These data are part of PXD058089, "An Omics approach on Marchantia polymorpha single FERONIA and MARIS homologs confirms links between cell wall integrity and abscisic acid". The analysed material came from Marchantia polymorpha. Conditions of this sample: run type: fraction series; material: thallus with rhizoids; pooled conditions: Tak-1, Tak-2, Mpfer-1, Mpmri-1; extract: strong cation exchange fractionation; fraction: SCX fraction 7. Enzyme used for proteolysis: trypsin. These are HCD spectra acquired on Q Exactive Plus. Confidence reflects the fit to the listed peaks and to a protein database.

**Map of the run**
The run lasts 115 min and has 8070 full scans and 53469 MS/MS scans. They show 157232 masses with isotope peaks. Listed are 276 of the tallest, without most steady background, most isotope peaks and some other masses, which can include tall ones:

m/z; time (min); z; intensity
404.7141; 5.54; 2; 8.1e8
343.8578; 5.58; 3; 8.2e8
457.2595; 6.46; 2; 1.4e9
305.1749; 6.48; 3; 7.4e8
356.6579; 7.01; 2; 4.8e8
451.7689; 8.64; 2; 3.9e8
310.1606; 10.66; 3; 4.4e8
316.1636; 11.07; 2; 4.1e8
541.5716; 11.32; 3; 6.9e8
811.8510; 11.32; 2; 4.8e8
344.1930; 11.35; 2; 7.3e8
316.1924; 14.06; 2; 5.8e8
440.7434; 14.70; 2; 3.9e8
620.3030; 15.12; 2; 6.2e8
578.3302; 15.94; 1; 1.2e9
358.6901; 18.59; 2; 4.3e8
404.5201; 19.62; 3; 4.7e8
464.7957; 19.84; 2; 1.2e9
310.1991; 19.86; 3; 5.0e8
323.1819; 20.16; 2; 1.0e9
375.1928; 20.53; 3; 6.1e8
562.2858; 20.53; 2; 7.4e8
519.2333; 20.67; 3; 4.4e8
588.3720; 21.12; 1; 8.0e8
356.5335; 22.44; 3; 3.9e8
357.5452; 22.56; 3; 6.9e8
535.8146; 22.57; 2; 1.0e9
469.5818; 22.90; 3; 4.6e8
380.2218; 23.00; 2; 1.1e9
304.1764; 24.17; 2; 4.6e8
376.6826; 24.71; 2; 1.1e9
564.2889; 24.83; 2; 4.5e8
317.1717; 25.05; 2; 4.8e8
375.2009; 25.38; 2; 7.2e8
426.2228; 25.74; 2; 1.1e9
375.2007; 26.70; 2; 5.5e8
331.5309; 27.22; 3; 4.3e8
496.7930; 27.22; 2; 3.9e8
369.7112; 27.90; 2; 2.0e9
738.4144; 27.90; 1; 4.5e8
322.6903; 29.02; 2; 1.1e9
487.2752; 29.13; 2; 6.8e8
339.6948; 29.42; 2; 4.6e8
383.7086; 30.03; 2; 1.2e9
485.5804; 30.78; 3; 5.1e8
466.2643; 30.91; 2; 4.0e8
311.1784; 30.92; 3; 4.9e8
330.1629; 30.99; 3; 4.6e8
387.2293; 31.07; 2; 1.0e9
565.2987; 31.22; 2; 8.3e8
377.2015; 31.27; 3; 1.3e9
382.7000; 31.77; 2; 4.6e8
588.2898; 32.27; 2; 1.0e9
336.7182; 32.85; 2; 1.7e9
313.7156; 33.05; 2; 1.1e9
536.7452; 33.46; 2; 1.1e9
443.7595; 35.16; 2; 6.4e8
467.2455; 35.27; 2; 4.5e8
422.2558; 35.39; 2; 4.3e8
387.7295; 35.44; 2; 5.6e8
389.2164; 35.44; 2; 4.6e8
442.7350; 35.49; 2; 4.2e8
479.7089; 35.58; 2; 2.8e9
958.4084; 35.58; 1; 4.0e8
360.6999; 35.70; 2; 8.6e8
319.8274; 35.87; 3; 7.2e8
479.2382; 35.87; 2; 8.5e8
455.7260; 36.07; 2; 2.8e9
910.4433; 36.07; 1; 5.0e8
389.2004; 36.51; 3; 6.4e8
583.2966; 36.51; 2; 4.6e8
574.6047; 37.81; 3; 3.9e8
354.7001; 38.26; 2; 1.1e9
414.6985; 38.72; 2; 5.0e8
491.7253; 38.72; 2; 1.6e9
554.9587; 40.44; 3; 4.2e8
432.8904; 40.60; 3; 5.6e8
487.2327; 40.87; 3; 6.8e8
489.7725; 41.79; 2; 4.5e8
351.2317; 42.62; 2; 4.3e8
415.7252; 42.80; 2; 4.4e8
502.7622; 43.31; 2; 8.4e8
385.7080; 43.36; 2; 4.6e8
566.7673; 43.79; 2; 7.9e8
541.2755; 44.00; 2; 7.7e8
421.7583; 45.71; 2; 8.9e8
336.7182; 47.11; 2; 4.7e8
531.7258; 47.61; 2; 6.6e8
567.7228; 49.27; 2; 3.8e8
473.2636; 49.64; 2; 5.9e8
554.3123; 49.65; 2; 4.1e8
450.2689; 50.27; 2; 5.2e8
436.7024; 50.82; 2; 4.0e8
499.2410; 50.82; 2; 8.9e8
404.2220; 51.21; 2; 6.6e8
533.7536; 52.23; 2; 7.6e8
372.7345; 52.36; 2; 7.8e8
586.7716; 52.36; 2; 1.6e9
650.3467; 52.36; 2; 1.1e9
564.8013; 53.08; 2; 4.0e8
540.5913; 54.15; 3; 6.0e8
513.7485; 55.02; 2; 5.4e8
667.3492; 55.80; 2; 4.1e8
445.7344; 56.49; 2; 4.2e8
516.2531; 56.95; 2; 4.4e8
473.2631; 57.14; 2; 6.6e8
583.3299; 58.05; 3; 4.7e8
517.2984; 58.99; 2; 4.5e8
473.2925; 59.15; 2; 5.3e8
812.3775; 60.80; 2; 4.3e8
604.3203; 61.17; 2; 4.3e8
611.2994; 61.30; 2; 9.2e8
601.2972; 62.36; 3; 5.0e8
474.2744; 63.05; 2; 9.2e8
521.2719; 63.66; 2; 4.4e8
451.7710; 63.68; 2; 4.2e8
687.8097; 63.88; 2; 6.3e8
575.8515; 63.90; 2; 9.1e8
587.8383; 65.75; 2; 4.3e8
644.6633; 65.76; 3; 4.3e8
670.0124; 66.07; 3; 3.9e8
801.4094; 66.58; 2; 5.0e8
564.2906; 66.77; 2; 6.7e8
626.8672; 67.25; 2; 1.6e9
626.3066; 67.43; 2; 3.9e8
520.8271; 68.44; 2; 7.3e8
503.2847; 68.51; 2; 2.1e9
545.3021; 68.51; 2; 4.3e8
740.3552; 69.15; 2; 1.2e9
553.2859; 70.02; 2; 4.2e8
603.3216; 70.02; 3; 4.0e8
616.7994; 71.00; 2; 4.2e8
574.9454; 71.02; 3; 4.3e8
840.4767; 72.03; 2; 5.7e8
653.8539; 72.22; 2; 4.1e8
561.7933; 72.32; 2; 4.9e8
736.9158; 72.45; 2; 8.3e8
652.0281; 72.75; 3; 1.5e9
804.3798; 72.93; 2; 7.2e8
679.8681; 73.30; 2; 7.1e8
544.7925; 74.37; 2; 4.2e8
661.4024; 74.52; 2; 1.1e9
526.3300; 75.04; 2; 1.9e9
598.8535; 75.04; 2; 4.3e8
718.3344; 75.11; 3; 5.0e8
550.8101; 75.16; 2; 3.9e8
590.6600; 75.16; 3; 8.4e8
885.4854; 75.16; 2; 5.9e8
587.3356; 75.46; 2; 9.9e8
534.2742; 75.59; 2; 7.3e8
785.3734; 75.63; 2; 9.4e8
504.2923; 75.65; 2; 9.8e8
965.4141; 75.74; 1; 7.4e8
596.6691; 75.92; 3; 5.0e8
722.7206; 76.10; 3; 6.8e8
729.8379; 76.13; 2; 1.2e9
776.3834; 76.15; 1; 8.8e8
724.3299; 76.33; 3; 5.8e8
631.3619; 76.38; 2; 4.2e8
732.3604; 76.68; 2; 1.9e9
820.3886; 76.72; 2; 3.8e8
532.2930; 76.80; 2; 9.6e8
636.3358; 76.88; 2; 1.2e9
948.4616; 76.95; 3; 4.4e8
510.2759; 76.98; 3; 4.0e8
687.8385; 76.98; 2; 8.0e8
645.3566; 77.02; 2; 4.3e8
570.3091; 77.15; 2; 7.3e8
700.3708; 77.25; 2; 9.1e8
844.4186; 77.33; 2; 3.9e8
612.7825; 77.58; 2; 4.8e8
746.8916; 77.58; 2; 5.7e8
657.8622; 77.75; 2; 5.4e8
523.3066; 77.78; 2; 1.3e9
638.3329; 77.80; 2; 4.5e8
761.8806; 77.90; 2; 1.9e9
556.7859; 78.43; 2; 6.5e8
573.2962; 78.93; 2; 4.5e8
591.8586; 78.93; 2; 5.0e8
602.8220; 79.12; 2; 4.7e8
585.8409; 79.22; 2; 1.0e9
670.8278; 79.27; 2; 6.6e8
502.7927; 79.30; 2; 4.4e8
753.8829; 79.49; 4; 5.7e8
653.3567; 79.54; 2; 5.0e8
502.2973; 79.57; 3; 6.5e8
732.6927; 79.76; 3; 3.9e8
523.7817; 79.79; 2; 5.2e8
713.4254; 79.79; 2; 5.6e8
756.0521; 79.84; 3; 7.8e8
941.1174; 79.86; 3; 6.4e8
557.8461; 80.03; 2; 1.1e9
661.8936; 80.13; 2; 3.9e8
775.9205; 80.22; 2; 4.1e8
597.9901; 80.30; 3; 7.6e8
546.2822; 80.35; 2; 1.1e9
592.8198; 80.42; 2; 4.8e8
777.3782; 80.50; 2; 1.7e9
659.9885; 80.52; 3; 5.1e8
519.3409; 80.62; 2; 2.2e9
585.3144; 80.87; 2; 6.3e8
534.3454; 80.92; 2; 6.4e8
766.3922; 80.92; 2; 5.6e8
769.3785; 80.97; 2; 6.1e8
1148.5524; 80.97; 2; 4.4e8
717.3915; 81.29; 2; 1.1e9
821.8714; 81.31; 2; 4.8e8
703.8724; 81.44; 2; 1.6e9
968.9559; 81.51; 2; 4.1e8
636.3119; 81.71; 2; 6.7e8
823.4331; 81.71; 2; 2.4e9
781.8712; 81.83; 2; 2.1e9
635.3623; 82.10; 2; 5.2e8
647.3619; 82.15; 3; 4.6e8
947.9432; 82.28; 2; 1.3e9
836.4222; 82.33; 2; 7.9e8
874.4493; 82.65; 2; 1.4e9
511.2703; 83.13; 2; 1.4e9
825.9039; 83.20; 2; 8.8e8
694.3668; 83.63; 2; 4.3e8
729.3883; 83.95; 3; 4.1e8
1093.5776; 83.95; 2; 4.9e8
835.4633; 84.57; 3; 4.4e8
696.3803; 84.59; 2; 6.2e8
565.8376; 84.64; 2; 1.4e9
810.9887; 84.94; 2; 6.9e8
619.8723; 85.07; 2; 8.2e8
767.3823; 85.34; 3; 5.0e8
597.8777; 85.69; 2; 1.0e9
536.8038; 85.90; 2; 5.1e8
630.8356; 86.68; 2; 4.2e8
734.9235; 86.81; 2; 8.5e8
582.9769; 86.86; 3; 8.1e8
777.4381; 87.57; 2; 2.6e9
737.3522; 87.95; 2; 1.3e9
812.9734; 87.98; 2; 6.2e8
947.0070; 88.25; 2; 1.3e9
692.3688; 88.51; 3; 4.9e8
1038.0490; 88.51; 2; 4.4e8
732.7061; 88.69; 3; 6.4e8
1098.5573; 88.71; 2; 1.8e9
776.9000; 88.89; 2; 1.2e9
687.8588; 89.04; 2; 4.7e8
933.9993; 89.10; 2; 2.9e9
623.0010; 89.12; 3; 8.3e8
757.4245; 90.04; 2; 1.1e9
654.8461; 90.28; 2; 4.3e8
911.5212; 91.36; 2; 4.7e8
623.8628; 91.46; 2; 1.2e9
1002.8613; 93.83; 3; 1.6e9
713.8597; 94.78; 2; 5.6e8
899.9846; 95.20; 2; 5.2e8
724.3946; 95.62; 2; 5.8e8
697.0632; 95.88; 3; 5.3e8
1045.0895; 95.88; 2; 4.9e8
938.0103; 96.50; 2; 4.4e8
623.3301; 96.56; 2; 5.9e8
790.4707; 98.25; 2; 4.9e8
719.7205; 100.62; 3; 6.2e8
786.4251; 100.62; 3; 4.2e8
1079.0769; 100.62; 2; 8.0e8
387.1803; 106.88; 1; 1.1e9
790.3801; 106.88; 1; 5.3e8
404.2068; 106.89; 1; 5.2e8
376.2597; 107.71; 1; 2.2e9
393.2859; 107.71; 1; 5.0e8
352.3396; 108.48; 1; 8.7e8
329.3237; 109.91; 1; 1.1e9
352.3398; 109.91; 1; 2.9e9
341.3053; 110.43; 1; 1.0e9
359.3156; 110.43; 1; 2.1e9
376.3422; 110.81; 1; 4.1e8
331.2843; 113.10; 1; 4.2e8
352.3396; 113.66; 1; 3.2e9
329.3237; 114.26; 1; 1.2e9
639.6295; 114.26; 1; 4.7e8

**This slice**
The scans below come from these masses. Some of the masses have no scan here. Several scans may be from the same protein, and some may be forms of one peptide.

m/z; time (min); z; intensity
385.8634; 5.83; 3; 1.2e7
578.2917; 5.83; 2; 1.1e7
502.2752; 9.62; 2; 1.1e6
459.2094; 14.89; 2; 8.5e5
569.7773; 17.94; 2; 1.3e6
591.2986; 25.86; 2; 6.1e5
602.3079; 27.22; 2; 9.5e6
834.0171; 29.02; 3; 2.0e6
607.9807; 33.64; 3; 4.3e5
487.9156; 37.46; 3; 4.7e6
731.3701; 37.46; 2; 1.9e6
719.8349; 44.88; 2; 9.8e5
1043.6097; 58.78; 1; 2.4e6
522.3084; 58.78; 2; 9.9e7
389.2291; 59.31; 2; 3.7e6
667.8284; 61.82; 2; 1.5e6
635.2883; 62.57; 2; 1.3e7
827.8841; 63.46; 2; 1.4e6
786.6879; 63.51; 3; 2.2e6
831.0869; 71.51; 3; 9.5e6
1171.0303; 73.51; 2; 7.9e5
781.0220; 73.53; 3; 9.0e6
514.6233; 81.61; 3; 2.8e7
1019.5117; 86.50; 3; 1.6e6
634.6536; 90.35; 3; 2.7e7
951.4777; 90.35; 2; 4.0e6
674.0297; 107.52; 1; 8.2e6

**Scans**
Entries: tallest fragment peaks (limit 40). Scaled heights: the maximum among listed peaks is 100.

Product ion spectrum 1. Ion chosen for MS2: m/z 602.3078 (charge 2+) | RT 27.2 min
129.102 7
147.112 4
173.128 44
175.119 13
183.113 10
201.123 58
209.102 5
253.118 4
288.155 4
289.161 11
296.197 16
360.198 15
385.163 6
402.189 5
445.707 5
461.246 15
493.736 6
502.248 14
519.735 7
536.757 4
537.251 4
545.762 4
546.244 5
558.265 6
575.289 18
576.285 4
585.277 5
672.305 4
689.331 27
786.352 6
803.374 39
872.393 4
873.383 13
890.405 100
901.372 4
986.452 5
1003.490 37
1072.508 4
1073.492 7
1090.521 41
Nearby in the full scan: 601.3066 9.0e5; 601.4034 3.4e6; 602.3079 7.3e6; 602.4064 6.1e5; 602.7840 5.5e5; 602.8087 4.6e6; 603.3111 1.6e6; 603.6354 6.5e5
Peak labels: 175.119 -> y1, 289.161 -> y2, 360.198 -> y3, 461.246 -> y4, 575.289 -> y5, 689.331 -> y6, 803.374 -> y7, 402.189 -> y7++, 890.405 -> y8, 445.707 -> y8++, 1003.490 -> y9, 502.248 -> y9++, 1090.521 -> y10, 545.762 -> y10++, 201.123 -> b2, 558.265 -> y5-NH3, 672.305 -> y6-NH3, 786.352 -> y7-NH3, 872.393 -> y8-H2O, 873.383 -> y8-NH3, 493.736 -> y9-NH3++, 1072.508 -> y10-H2O, 1073.492 -> y10-NH3, 536.757 -> y10-H2O++, 537.251 -> y10-NH3++, 183.113 -> b2-H2O, 296.197 -> b3-H2O, 173.128 -> a2, 288.155 -> internal SLS
Top hit: ISLSNNNTANR, probability 99%

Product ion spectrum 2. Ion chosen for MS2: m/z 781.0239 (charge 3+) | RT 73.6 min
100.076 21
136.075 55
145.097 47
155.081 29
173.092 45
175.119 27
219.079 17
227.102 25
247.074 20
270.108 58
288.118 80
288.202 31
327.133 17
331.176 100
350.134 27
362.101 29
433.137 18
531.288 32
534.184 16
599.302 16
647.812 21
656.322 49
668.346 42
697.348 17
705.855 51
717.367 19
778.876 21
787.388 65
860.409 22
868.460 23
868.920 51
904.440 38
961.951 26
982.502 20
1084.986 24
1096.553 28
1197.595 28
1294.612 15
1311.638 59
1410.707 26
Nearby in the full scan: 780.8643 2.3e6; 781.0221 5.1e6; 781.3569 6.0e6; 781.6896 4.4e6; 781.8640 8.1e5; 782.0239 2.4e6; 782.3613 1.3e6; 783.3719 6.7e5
Peak labels: 175.119 -> y1, 288.202 -> y2, 531.288 -> y4, 668.346 -> y5, 868.460 -> y7, 982.502 -> y8, 1096.553 -> y9, 1197.595 -> y10, 599.302 -> y10++, 1311.638 -> y11, 656.322 -> y11++, 1410.707 -> y12, 705.855 -> y12++, 787.388 -> y13++, 868.920 -> y14++, 904.440 -> y15++, 961.951 -> y16++, 1084.986 -> y18++, 173.092 -> b2, 288.118 -> b3, 534.184 -> b5, 1294.612 -> y11-NH3, 647.812 -> y11-NH3++, 697.348 -> y12-NH3++, 778.876 -> y13-NH3++, 860.409 -> y14-NH3++, 155.081 -> b2-H2O, 270.108 -> b3-H2O, 145.097 -> a2, 219.079 -> internal DM-CO, 247.074 -> internal DM, 327.133 -> internal YY, 350.134 -> internal DAY, 362.101 -> internal DMD, 433.137 -> internal DMDA, 136.075 -> imm Y
Top hit: ATDMDAYYVNTNNSLHNELR, probability 99%

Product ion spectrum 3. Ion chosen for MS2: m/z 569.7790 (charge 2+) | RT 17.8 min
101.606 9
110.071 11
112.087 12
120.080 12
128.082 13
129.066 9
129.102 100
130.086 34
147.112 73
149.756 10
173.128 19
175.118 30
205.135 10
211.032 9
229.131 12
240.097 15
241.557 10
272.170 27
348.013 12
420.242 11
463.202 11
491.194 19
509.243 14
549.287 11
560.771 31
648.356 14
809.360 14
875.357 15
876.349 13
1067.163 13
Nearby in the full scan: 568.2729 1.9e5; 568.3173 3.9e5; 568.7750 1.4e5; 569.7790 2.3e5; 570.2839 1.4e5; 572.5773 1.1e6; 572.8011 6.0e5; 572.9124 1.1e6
Peak labels: 147.112 -> y1, 420.242 -> y4, 549.287 -> y5, 648.356 -> y6, 240.097 -> b2, 491.194 -> b4, 129.102 -> y1-H2O, 130.086 -> y1-NH3, 875.357 -> b8-H2O, 876.349 -> b8-NH3, 463.202 -> a4, 560.771 -> parent-H2O++, 110.071 -> imm H
Top hit: [Gln->pyro-Glu]-QQNHVESSVK, probability 99%

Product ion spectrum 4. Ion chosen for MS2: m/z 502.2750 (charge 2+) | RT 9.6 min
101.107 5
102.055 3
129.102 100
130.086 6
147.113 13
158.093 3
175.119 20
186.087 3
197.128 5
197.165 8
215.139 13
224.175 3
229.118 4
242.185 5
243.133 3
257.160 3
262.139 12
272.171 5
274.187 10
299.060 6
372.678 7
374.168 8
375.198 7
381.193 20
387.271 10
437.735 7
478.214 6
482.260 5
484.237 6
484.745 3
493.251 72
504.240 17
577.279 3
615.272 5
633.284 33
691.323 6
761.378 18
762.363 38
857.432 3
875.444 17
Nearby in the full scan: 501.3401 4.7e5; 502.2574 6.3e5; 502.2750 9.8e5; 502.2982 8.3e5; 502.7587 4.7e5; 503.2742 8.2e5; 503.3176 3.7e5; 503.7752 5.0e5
Peak labels: 147.113 -> y1, 262.139 -> y2, 478.214 -> y4, 577.279 -> y5, 691.323 -> y6, 762.363 -> y7, 875.444 -> y8, 242.185 -> b2, 857.432 -> b8, 129.102 -> y1-H2O, 130.086 -> y1-NH3, 372.678 -> y7-H2O++, 224.175 -> b2-H2O, 101.107 -> a1, 102.055 -> imm E
Top hit: KIANVSEDK, probability 99%

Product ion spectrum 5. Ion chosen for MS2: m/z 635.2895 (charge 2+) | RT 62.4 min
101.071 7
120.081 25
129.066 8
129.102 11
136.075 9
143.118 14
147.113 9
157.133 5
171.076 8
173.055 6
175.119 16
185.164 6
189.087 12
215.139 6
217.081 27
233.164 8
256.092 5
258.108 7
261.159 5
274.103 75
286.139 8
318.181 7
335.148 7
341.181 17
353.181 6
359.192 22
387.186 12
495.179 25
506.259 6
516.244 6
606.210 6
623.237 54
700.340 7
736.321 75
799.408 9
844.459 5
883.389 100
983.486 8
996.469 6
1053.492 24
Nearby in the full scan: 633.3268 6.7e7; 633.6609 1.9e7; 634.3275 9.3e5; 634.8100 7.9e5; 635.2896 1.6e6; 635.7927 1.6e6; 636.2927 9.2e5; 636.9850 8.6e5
Peak labels: 175.119 -> y1, 335.148 -> y2, 495.179 -> y3, 623.237 -> y4, 736.321 -> y5, 883.389 -> y6, 996.469 -> y7, 1053.492 -> y8, 217.081 -> b2, 274.103 -> b3, 387.186 -> b4, 606.210 -> y4-NH3, 256.092 -> b3-H2O, 516.244 -> b5-H2O, 189.087 -> a2, 359.192 -> a4, 173.055 -> internal DG, 233.164 -> internal LF-CO, 261.159 -> internal LF, 286.139 -> internal DGL, 318.181 -> internal GLF, 101.071 -> imm Q, 120.081 -> imm F
Top hit: TDGLFLQC[Carbamidomethyl]C[Carbamidomethyl]R, probability 99%

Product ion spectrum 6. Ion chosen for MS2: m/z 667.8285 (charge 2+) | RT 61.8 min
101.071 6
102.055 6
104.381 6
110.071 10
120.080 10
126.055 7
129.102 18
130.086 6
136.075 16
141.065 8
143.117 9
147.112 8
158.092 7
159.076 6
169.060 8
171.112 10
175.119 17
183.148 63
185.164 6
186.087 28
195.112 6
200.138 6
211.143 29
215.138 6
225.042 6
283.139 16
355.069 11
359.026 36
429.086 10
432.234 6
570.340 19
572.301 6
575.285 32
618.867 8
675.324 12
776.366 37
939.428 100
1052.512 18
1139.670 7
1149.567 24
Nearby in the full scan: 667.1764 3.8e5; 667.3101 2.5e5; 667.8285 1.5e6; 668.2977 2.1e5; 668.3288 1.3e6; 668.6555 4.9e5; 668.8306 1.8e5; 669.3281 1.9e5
Peak labels: 175.119 -> y1, 432.234 -> y3, 675.324 -> y5, 776.366 -> y6, 939.428 -> y7, 1052.512 -> y8, 1149.567 -> y9, 575.285 -> y9++, 186.087 -> b2, 283.139 -> b3, 169.060 -> b2-NH3, 158.092 -> a2, 183.148 -> internal PI-CO, 211.143 -> internal PI, 102.055 -> imm E, 136.075 -> imm Y
Top hit: ANPIYTNEWAR, probability 99%

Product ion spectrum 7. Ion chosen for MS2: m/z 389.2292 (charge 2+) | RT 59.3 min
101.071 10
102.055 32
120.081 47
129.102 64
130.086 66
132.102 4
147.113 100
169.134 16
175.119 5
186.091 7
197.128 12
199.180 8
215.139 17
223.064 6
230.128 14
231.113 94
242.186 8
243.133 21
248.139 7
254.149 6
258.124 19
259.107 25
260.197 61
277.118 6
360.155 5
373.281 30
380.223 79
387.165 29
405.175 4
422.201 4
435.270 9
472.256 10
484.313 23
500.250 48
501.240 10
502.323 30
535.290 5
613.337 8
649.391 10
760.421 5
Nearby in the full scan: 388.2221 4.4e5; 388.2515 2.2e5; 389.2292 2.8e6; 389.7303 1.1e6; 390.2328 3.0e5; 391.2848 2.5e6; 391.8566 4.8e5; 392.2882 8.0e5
Peak labels: 147.113 -> y1, 260.197 -> y2, 373.281 -> y3, 405.175 -> b4, 129.102 -> y1-H2O, 130.086 -> y1-NH3, 242.186 -> y2-H2O, 387.165 -> b4-H2O, 500.250 -> b5-H2O, 613.337 -> b6-H2O, 380.223 -> parent-H2O++, 197.128 -> internal TI-H2O, 215.139 -> internal TI
Top hit: TAMTILK, probability 50% / none of these, probability 50%

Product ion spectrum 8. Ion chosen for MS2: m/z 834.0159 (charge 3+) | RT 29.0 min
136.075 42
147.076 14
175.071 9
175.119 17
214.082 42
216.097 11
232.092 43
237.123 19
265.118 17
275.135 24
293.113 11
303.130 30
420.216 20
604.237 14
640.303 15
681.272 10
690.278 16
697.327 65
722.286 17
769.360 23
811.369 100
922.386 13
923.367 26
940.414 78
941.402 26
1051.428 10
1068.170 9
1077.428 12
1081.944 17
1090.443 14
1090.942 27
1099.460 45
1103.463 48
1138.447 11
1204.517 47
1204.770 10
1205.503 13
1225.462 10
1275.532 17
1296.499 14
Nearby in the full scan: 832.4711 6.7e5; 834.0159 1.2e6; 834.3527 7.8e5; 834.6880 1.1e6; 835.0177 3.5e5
Peak labels: 175.119 -> y1, 420.216 -> y4, 640.303 -> y6, 697.327 -> y7, 811.369 -> y8, 940.414 -> y9, 1103.463 -> y10, 1204.517 -> y11, 1099.460 -> y21++, 175.071 -> b2, 232.092 -> b3, 303.130 -> b4, 1138.447 -> b12, 1296.499 -> b14, 922.386 -> y9-H2O, 941.402 -> y18-H2O++, 1090.443 -> y21-H2O++, 1090.942 -> y21-NH3++, 214.082 -> b3-H2O, 604.237 -> b13-H2O++, 690.278 -> b15-H2O++, 147.076 -> a2, 275.135 -> a4, 216.097 -> internal SGA, 237.123 -> internal TY-CO, 265.118 -> internal TY, 293.113 -> internal YE, 136.075 -> imm Y
Top hit: SSGAPSNHGNDNSATYENGGYSSAR, probability 99%

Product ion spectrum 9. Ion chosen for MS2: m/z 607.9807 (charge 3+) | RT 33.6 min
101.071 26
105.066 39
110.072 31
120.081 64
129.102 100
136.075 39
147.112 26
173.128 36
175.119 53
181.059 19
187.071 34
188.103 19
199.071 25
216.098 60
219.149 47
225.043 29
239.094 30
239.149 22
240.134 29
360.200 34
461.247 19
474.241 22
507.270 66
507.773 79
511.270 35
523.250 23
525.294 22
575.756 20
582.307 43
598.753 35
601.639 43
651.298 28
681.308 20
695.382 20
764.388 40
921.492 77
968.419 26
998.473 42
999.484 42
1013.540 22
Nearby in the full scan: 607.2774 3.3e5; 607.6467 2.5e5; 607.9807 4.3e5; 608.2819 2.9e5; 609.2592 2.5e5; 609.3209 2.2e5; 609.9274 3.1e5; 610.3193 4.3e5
Peak labels: 175.119 -> y1, 511.270 -> y4, 582.307 -> y5, 695.382 -> y6, 921.492 -> y8, 461.247 -> y8++, 525.294 -> y9++, 216.098 -> b2, 199.071 -> b2-NH3, 101.071 -> a1, 188.103 -> a2, 601.639 -> parent-H2O+++, 110.072 -> imm H
Top hit: QSGEELQKPELAAQHR isolated at M+1, probability 90%

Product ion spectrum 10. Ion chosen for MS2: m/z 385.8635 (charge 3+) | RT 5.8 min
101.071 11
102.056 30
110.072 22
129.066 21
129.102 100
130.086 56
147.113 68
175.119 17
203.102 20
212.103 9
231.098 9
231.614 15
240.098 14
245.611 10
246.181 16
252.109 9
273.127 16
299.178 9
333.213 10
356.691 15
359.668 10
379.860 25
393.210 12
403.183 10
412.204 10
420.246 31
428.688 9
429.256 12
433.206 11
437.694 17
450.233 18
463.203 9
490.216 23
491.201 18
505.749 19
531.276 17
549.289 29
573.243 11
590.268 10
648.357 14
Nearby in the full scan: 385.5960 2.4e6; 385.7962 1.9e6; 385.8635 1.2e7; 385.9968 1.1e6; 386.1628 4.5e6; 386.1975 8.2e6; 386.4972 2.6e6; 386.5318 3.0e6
Compared with scan 3, the neutral mass is about 17.03 Da heavier. The peaks in common include scan 3's y1, y4, y5 and y6.
Peak labels: 147.113 -> y1, 246.181 -> y2, 333.213 -> y3, 420.246 -> y4, 549.289 -> y5, 648.357 -> y6, 393.210 -> y7++, 450.233 -> y8++, 129.102 -> y1-H2O, 130.086 -> y1-NH3, 531.276 -> y5-H2O, 505.749 -> y9-NH3++, 240.098 -> b2-NH3, 490.216 -> b4-H2O, 491.201 -> b4-NH3, 245.611 -> b4-H2O++, 590.268 -> b5-NH3, 359.668 -> b6-H2O++, 403.183 -> b7-H2O++, 101.071 -> a1, 379.860 -> parent-H2O+++, 252.109 -> internal NH, 102.056 -> imm E, 110.072 -> imm H
Top hit: QQNHVESSVK, probability 99%

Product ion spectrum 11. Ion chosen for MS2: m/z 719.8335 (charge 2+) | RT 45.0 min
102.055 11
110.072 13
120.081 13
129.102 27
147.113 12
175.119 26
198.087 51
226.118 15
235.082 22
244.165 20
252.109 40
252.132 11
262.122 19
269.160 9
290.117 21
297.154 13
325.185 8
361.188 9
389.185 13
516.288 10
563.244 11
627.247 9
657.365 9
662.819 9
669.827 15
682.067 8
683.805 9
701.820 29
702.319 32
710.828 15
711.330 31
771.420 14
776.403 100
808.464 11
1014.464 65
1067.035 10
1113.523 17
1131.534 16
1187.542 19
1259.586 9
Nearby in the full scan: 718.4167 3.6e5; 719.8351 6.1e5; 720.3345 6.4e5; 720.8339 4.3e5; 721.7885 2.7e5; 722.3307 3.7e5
Peak labels: 147.113 -> y1, 244.165 -> y2, 771.420 -> y7, 1187.542 -> y10, 662.819 -> y11++, 252.109 -> b2, 129.102 -> y1-H2O, 235.082 -> b2-NH3, 710.828 -> parent-H2O++, 711.330 -> parent-NH3++, 102.055 -> imm E, 110.072 -> imm H
Top hit: NHWDDPVTETPK, probability 85% / none of these, probability 15%

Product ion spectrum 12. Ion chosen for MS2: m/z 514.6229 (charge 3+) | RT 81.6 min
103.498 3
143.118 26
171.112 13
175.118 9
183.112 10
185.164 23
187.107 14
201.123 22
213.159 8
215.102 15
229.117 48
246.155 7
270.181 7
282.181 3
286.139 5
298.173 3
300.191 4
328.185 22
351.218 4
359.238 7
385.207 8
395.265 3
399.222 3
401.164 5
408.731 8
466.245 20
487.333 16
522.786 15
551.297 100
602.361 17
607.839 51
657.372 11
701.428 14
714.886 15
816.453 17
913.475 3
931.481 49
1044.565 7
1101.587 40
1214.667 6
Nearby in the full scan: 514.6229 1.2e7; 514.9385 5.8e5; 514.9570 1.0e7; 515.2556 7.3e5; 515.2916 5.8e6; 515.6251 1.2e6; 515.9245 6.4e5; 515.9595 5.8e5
Peak labels: 175.118 -> y1, 246.155 -> y2, 359.238 -> y3, 487.333 -> y4, 602.361 -> y5, 701.428 -> y6, 351.218 -> y6++, 816.453 -> y7, 408.731 -> y7++, 931.481 -> y8, 466.245 -> y8++, 1044.565 -> y9, 522.786 -> y9++, 1101.587 -> y10, 551.297 -> y10++, 1214.667 -> y11, 607.839 -> y11++, 657.372 -> y12++, 714.886 -> y13++, 229.117 -> b2, 328.185 -> b3, 913.475 -> y8-H2O, 201.123 -> a2, 300.191 -> a3, 143.118 -> internal IG-CO, 171.112 -> internal IG, 185.164 -> internal VI-CO, 187.107 -> internal DV-CO, 213.159 -> internal VI, 215.102 -> internal DV, 270.181 -> internal VIG, 286.139 -> internal GID, 385.207 -> internal DVIG, 399.222 -> internal IGID, 401.164 -> internal GIDD
Top hit: IDVIGIDDVDKLAR, probability 99%

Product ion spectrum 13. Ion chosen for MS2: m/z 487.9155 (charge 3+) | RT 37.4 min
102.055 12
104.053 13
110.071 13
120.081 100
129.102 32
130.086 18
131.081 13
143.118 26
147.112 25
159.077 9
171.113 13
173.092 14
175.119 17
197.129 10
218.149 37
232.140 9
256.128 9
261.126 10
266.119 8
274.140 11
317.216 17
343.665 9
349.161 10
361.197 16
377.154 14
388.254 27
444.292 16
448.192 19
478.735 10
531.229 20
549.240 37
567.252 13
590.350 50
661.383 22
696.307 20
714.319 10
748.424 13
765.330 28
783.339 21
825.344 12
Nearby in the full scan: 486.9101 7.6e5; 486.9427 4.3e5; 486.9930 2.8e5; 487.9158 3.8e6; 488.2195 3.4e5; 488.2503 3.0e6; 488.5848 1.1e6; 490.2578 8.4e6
Peak labels: 147.112 -> y1, 218.149 -> y2, 317.216 -> y3, 388.254 -> y4, 590.350 -> y6, 661.383 -> y7, 748.424 -> y8, 567.252 -> b6, 714.319 -> b7, 129.102 -> y1-H2O, 130.086 -> y1-NH3, 377.154 -> b4-H2O, 448.192 -> b5-H2O, 549.240 -> b6-H2O, 696.307 -> b7-H2O, 783.339 -> b8-H2O, 102.055 -> a1, 159.077 -> a2, 143.118 -> internal AV-CO, 171.113 -> internal AV, 173.092 -> internal AT, 256.128 -> internal ATT-H2O, 274.140 -> internal ATT, 110.071 -> imm H, 120.081 -> imm F
Top hit: EGAHATFSATTAVAK, probability 99%

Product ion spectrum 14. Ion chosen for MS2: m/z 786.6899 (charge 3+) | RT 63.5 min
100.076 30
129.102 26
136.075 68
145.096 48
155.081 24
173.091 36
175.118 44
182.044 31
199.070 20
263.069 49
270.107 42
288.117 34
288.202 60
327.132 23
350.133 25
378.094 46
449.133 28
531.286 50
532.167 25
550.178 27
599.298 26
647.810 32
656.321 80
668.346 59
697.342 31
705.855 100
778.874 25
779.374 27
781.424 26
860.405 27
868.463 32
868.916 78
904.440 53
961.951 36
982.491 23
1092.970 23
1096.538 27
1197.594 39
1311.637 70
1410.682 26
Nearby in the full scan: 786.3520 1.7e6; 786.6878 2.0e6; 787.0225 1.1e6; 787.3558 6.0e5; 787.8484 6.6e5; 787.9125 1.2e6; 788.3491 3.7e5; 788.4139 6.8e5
Peak labels: 175.118 -> y1, 288.202 -> y2, 531.286 -> y4, 668.346 -> y5, 781.424 -> y6, 868.463 -> y7, 982.491 -> y8, 1096.538 -> y9, 1197.594 -> y10, 599.298 -> y10++, 1311.637 -> y11, 656.321 -> y11++, 705.855 -> y12++, 868.916 -> y14++, 904.440 -> y15++, 961.951 -> y16++, 1092.970 -> y18++, 173.091 -> b2, 288.117 -> b3, 550.178 -> b5, 647.810 -> y11-NH3++, 697.342 -> y12-NH3++, 778.874 -> y13-NH3++, 860.405 -> y14-NH3++, 155.081 -> b2-H2O, 270.107 -> b3-H2O, 532.167 -> b5-H2O, 145.096 -> a2, 263.069 -> internal DM[Oxidation], 327.132 -> internal YY, 350.133 -> internal DAY, 378.094 -> internal DM[Oxidation]D, 449.133 -> internal DM[Oxidation]DA, 136.075 -> imm Y, 779.374 -> y13-NH3++ isotope
Top hit: ATDM[Oxidation]DAYYVNTNNSLHNELR isolated at M+1, probability 99%

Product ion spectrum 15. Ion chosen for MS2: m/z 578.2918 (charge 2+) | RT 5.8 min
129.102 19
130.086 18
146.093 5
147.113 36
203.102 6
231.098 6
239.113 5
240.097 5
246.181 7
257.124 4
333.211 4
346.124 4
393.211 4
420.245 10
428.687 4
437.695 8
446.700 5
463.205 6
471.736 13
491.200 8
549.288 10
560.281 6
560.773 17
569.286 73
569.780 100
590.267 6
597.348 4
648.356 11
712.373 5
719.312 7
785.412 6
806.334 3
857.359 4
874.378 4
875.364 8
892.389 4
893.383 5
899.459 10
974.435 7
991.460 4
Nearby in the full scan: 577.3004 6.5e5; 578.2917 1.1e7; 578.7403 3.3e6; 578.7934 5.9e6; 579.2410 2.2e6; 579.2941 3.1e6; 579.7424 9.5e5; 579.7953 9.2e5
The same neutral mass as scan 10, in a different charge state and at about the same time. Recurring here: that scan's y1, y2, y3, y4, y5, y6 and y7++.
Peak labels: 147.113 -> y1, 246.181 -> y2, 333.211 -> y3, 420.245 -> y4, 549.288 -> y5, 648.356 -> y6, 785.412 -> y7, 393.211 -> y7++, 899.459 -> y8, 257.124 -> b2, 129.102 -> y1-H2O, 130.086 -> y1-NH3, 239.113 -> b2-H2O, 240.097 -> b2-NH3, 491.200 -> b4-NH3, 590.267 -> b5-NH3, 719.312 -> b6-NH3, 806.334 -> b7-NH3, 892.389 -> b8-H2O, 446.700 -> b8-H2O++, 991.460 -> b9-H2O, 569.286 -> parent-H2O++, 569.780 -> parent-NH3++
Top hit: QQNHVESSVK, probability 99%

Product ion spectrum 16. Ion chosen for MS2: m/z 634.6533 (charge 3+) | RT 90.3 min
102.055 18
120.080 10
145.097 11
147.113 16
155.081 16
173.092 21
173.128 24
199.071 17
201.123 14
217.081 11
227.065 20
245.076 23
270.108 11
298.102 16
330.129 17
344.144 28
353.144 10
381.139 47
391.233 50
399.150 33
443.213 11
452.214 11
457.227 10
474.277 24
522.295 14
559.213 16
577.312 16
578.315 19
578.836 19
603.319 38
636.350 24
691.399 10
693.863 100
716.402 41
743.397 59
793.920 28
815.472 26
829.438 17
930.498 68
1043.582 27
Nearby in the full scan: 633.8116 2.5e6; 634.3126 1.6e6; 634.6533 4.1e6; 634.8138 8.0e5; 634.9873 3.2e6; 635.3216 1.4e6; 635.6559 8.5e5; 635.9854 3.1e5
Peak labels: 147.113 -> y1, 474.277 -> y4, 603.319 -> y5, 716.402 -> y6, 815.472 -> y7, 930.498 -> y8, 1043.582 -> y9, 522.295 -> y9++, 578.836 -> y10++, 636.350 -> y11++, 693.863 -> y12++, 743.397 -> y13++, 793.920 -> y14++, 829.438 -> y15++, 245.076 -> b2, 227.065 -> b2-H2O, 298.102 -> b3-H2O, 399.150 -> b4-H2O, 102.055 -> a1, 217.081 -> a2, 145.097 -> internal AT-CO, 155.081 -> internal AT-H2O, 173.092 -> internal AT, 173.128 -> internal TV-CO, 201.123 -> internal TV, 330.129 -> internal VDD, 344.144 -> internal DDL, 443.213 -> internal VDDL, 457.227 -> internal DDLI
Top hit: EDATVDDLIDVIEGNRK, probability 99%

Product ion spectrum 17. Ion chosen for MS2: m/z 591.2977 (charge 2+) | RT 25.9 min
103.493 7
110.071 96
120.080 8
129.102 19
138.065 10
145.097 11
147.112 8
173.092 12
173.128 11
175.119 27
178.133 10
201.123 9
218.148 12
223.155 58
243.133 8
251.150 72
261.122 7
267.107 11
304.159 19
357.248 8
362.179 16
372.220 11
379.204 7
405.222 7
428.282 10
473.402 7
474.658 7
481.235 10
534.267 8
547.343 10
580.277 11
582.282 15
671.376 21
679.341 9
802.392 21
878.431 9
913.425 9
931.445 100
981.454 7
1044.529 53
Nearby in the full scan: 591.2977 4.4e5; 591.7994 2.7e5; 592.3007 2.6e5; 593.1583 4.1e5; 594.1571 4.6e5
Peak labels: 175.119 -> y1, 304.159 -> y2, 931.445 -> y7, 1044.529 -> y8, 251.150 -> b2, 878.431 -> b7, 913.425 -> y7-H2O, 362.179 -> b3-H2O, 223.155 -> a2, 243.133 -> internal LE, 110.071 -> imm H
Top hit: HLEQQLEER, probability 99%

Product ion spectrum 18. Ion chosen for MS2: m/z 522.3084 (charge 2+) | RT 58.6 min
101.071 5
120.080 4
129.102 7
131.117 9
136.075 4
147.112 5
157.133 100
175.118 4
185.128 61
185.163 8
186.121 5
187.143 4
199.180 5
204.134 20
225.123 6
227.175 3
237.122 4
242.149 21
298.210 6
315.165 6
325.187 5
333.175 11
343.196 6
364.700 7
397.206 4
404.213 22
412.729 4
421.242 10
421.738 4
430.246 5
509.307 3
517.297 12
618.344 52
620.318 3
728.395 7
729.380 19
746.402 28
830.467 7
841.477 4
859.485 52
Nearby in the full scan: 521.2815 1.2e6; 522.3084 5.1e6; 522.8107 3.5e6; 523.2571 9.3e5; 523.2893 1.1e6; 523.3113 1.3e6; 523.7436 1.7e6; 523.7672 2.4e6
Peak labels: 147.112 -> y1, 204.134 -> y2, 333.175 -> y3, 404.213 -> y4, 517.297 -> y5, 618.344 -> y6, 746.402 -> y7, 859.485 -> y8, 430.246 -> y8++, 185.128 -> b2, 298.210 -> b3, 129.102 -> y1-H2O, 186.121 -> y2-H2O, 315.165 -> y3-H2O, 728.395 -> y7-H2O, 729.380 -> y7-NH3, 364.700 -> y7-H2O++, 841.477 -> y8-H2O, 421.242 -> y8-H2O++, 421.738 -> y8-NH3++, 509.307 -> b5-H2O, 157.133 -> a2, 199.180 -> internal IL-CO, 227.175 -> internal IL, 242.149 -> internal LQ, 325.187 -> internal LQT-H2O, 343.196 -> internal LQT, 101.071 -> imm Q
Top hit: AILQTIAEGK, probability 99%

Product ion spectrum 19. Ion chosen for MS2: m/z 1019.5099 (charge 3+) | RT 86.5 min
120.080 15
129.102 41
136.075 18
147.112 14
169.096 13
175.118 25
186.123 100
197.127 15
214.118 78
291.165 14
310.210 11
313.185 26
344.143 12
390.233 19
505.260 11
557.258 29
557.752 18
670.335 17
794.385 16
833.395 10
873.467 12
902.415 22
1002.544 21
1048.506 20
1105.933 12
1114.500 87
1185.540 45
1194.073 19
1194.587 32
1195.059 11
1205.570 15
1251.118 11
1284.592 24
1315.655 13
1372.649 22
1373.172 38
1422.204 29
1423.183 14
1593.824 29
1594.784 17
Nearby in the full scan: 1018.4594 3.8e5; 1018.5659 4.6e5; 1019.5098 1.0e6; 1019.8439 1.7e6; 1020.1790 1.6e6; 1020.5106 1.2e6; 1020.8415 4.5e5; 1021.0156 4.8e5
Peak labels: 147.112 -> y1, 291.165 -> y3, 390.233 -> y4, 505.260 -> y5, 902.415 -> y8, 1114.500 -> y10, 557.752 -> y10++, 1185.540 -> y11, 1284.592 -> y12, 1593.824 -> y15, 1048.506 -> y20++, 1194.073 -> y22++, 1372.649 -> y25++, 1422.204 -> y26++, 214.118 -> b2, 313.185 -> b3, 557.258 -> b5, 670.335 -> b6, 833.395 -> b7, 129.102 -> y1-H2O, 186.123 -> a2, 169.096 -> internal AP, 197.127 -> internal PV, 310.210 -> internal PVI, 344.143 -> internal VDE, 120.080 -> imm F, 136.075 -> imm Y
Top hit: NVVDEIYQGDTTKPVIVAPDSFYDVGSK, probability 99%

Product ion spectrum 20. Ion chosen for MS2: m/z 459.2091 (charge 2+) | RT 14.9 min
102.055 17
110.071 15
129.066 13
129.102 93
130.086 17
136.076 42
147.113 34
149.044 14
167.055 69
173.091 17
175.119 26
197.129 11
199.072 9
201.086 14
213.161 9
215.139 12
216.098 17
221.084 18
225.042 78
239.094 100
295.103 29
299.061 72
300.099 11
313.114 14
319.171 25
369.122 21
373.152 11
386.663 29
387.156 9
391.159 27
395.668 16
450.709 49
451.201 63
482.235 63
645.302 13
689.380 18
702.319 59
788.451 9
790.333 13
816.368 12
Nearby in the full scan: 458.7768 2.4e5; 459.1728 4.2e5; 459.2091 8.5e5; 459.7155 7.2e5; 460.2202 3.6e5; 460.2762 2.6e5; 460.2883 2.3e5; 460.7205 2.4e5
Peak labels: 175.119 -> y1, 319.171 -> y3, 482.235 -> y4, 645.302 -> y5, 702.319 -> y6, 816.368 -> y7, 216.098 -> b2, 199.072 -> b2-NH3, 136.076 -> imm Y
Top hit: TNGYYGSR, probability 99%

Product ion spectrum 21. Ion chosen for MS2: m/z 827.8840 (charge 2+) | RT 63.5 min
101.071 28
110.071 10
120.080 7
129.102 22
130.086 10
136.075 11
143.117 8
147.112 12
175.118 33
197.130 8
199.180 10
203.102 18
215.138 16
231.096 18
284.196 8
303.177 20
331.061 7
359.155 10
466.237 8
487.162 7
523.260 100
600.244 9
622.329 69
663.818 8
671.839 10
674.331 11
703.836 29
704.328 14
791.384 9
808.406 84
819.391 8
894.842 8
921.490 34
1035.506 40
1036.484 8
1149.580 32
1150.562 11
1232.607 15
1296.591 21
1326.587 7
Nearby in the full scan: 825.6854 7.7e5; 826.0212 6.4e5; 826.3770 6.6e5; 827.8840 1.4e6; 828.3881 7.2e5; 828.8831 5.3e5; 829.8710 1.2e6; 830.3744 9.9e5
Peak labels: 175.118 -> y1, 303.177 -> y2, 466.237 -> y3, 523.260 -> y4, 622.329 -> y5, 808.406 -> y6, 921.490 -> y7, 1149.580 -> y9, 231.096 -> b2, 359.155 -> b3, 791.384 -> y6-NH3, 1232.607 -> y10-CH4SO, 704.328 -> y11-NH3++, 203.102 -> a2, 101.071 -> imm Q, 136.075 -> imm Y
Top hit: TEQM[Oxidation]NNLWVGYQR, probability 99%

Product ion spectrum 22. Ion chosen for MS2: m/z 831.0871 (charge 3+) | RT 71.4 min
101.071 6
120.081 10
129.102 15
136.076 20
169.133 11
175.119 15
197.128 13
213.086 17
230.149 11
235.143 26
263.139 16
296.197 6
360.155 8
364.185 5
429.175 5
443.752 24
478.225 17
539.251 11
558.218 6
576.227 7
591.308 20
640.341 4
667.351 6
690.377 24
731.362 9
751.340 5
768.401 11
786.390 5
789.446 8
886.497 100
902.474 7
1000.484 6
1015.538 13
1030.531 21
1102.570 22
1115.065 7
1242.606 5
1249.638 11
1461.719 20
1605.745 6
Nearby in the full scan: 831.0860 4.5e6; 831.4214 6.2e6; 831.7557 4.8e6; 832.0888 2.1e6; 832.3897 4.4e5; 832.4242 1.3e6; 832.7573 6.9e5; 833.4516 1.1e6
Peak labels: 175.119 -> y1, 478.225 -> y4, 591.308 -> y5, 690.377 -> y6, 789.446 -> y7, 886.497 -> y8, 443.752 -> y8++, 1015.538 -> y9, 1102.570 -> y10, 1249.638 -> y11, 1461.719 -> y13, 731.362 -> y13++, 1000.484 -> y18++, 1115.065 -> y20++, 263.139 -> b2, 364.185 -> b3, 902.474 -> b8, 1030.531 -> b9, 1242.606 -> b11, 1605.745 -> b14, 786.390 -> y14-H2O++, 235.143 -> a2, 169.133 -> internal PV-CO, 197.128 -> internal PV, 213.086 -> internal PD, 230.149 -> internal TK, 296.197 -> internal PVV, 360.155 -> internal PDF, 576.227 -> internal PDFSE, 101.071 -> imm Q, 120.081 -> imm F, 136.076 -> imm Y
Top hit: VYTKPQGQQPDFSEPVVLSTDR, probability 99%

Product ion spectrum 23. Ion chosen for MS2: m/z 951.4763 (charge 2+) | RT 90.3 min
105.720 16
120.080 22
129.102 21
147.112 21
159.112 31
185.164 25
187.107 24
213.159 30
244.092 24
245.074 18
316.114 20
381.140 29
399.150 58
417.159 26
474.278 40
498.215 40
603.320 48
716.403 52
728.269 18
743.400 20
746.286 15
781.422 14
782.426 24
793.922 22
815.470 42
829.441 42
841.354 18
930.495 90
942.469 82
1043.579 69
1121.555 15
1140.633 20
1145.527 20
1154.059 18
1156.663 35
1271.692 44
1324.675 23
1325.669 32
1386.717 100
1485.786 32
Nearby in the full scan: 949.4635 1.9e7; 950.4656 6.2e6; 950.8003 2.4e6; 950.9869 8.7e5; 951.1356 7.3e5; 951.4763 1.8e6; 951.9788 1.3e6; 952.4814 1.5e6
Same neutral mass as scan 16, at another charge and at about the same time. Recurring here: scan 16's y5, y6, y7, y8, y9, y13++, y14++ and y15++.
Peak labels: 147.112 -> y1, 474.278 -> y4, 603.320 -> y5, 716.403 -> y6, 815.470 -> y7, 930.495 -> y8, 1043.579 -> y9, 1156.663 -> y10, 1271.692 -> y11, 1386.717 -> y12, 1485.786 -> y13, 743.400 -> y13++, 793.922 -> y14++, 829.441 -> y15++, 245.074 -> b2, 316.114 -> b3, 417.159 -> b4, 746.286 -> b7, 129.102 -> y1-H2O, 399.150 -> b4-H2O, 498.215 -> b5-H2O, 728.269 -> b7-H2O, 841.354 -> b8-H2O, 942.469 -> parent-H2O++, 185.164 -> internal VI-CO, 213.159 -> internal VI
Top hit: EDATVDDLIDVIEGNRK, probability 99%

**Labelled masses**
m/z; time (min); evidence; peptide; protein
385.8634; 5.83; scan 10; QQNHVESSVK; DUF7725 domain-containing protein (A0A2R6XDM8)
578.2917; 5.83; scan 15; QQNHVESSVK; DUF7725 domain-containing protein (A0A2R6XDM8)
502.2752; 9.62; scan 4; KIANVSEDK; Protein LOW PSII ACCUMULATION 1, chloroplastic (A0AAF6BZU9)
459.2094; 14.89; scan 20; TNGYYGSR; DUF7725 domain-containing protein (A0A2R6XDM8)
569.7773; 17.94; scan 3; [Gln->pyro-Glu]-QQNHVESSVK; DUF7725 domain-containing protein (A0A2R6XDM8)
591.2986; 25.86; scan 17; HLEQQLEER; DUF7725 domain-containing protein (A0A2R6XDM8)
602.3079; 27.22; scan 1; ISLSNNNTANR; DUF7725 domain-containing protein (A0A2R6XDM8)
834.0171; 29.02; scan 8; SSGAPSNHGNDNSATYENGGYSSAR; DUF7725 domain-containing protein (A0A2R6XDM8)
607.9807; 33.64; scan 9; QSGEELQKPELAAQHR isolated at M+1; DUF7725 domain-containing protein (A0A2R6XDM8)
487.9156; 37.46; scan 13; EGAHATFSATTAVAK; DUF7725 domain-containing protein (A0A2R6XDM8)
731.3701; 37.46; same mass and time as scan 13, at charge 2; EGAHATFSATTAVAK; DUF7725 domain-containing protein (A0A2R6XDM8)
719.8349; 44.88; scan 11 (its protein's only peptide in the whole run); NHWDDPVTETPK; Plastocyanin-like domain-containing protein (A0A679DXU4) (rests on one peptide)
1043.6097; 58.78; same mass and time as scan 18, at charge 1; AILQTIAEGK; Isopropylmalate dehydrogenase-like domain-containing protein (A0A176WKP7)
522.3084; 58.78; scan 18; AILQTIAEGK; Isopropylmalate dehydrogenase-like domain-containing protein (A0A176WKP7)
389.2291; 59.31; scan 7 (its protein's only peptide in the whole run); TAMTILK (uncertain); DNA repair protein RAD16 (A0AAF6BYK8), if the peptide is right (rests on one peptide)
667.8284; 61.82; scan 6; ANPIYTNEWAR; Protein LOW PSII ACCUMULATION 1, chloroplastic (A0AAF6BZU9)
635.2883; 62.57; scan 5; TDGLFLQC[Carbamidomethyl]C[Carbamidomethyl]R; Isopropylmalate dehydrogenase-like domain-containing protein (A0A176WKP7)
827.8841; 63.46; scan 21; TEQM[Oxidation]NNLWVGYQR; DUF7725 domain-containing protein (A0A2R6XDM8)
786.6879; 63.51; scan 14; ATDM[Oxidation]DAYYVNTNNSLHNELR isolated at M+1; DUF7725 domain-containing protein (A0A2R6XDM8)
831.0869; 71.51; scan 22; VYTKPQGQQPDFSEPVVLSTDR; OBG-type G domain-containing protein (A0A176VNV6)
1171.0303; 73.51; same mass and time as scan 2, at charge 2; ATDMDAYYVNTNNSLHNELR; DUF7725 domain-containing protein (A0A2R6XDM8)
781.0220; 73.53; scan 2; ATDMDAYYVNTNNSLHNELR; DUF7725 domain-containing protein (A0A2R6XDM8)
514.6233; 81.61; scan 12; IDVIGIDDVDKLAR; OBG-type G domain-containing protein (A0A176VNV6)
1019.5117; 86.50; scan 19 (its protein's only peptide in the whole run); NVVDEIYQGDTTKPVIVAPDSFYDVGSK; Beta-glucuronidase C-terminal domain-containing protein (A0A176WPR6) (rests on one peptide)
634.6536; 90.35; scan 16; EDATVDDLIDVIEGNRK; OBG-type G domain-containing protein (A0A176VNV6)
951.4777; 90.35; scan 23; EDATVDDLIDVIEGNRK; OBG-type G domain-containing protein (A0A176VNV6)
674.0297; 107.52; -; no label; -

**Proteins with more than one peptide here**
- Scans 1, 2, 3, 8, 9, 10, 13, 14, 15, 17, 20 and 21: 9 peptides of DUF7725 domain-containing protein (MARPO_0021s0043, A0A2R6XDM8). These scans cover residues 220-228, 334-353, 356-368, 434-444, 705-720, 826-835, 914-928 and 1039-1071 of its 1109 residues.
- Scans 4 and 6: 2 peptides of Protein LOW PSII ACCUMULATION 1, chloroplastic (Mp_7g15330, A0AAF6BZU9). These scans cover residues 294-304 and 311-319 of its 366 residues.
- Scans 5 and 18: 2 peptides of Isopropylmalate dehydrogenase-like domain-containing protein (AXG93_4689s1040, A0A176WKP7). These scans cover residues 238-247 and 361-370 of its 396 residues.
- Scans 12, 16, 22 and 23: 3 peptides of OBG-type G domain-containing protein (AXG93_1024s1050, A0A176VNV6). These scans cover residues 237-253, 264-277 and 308-329 of its 416 residues.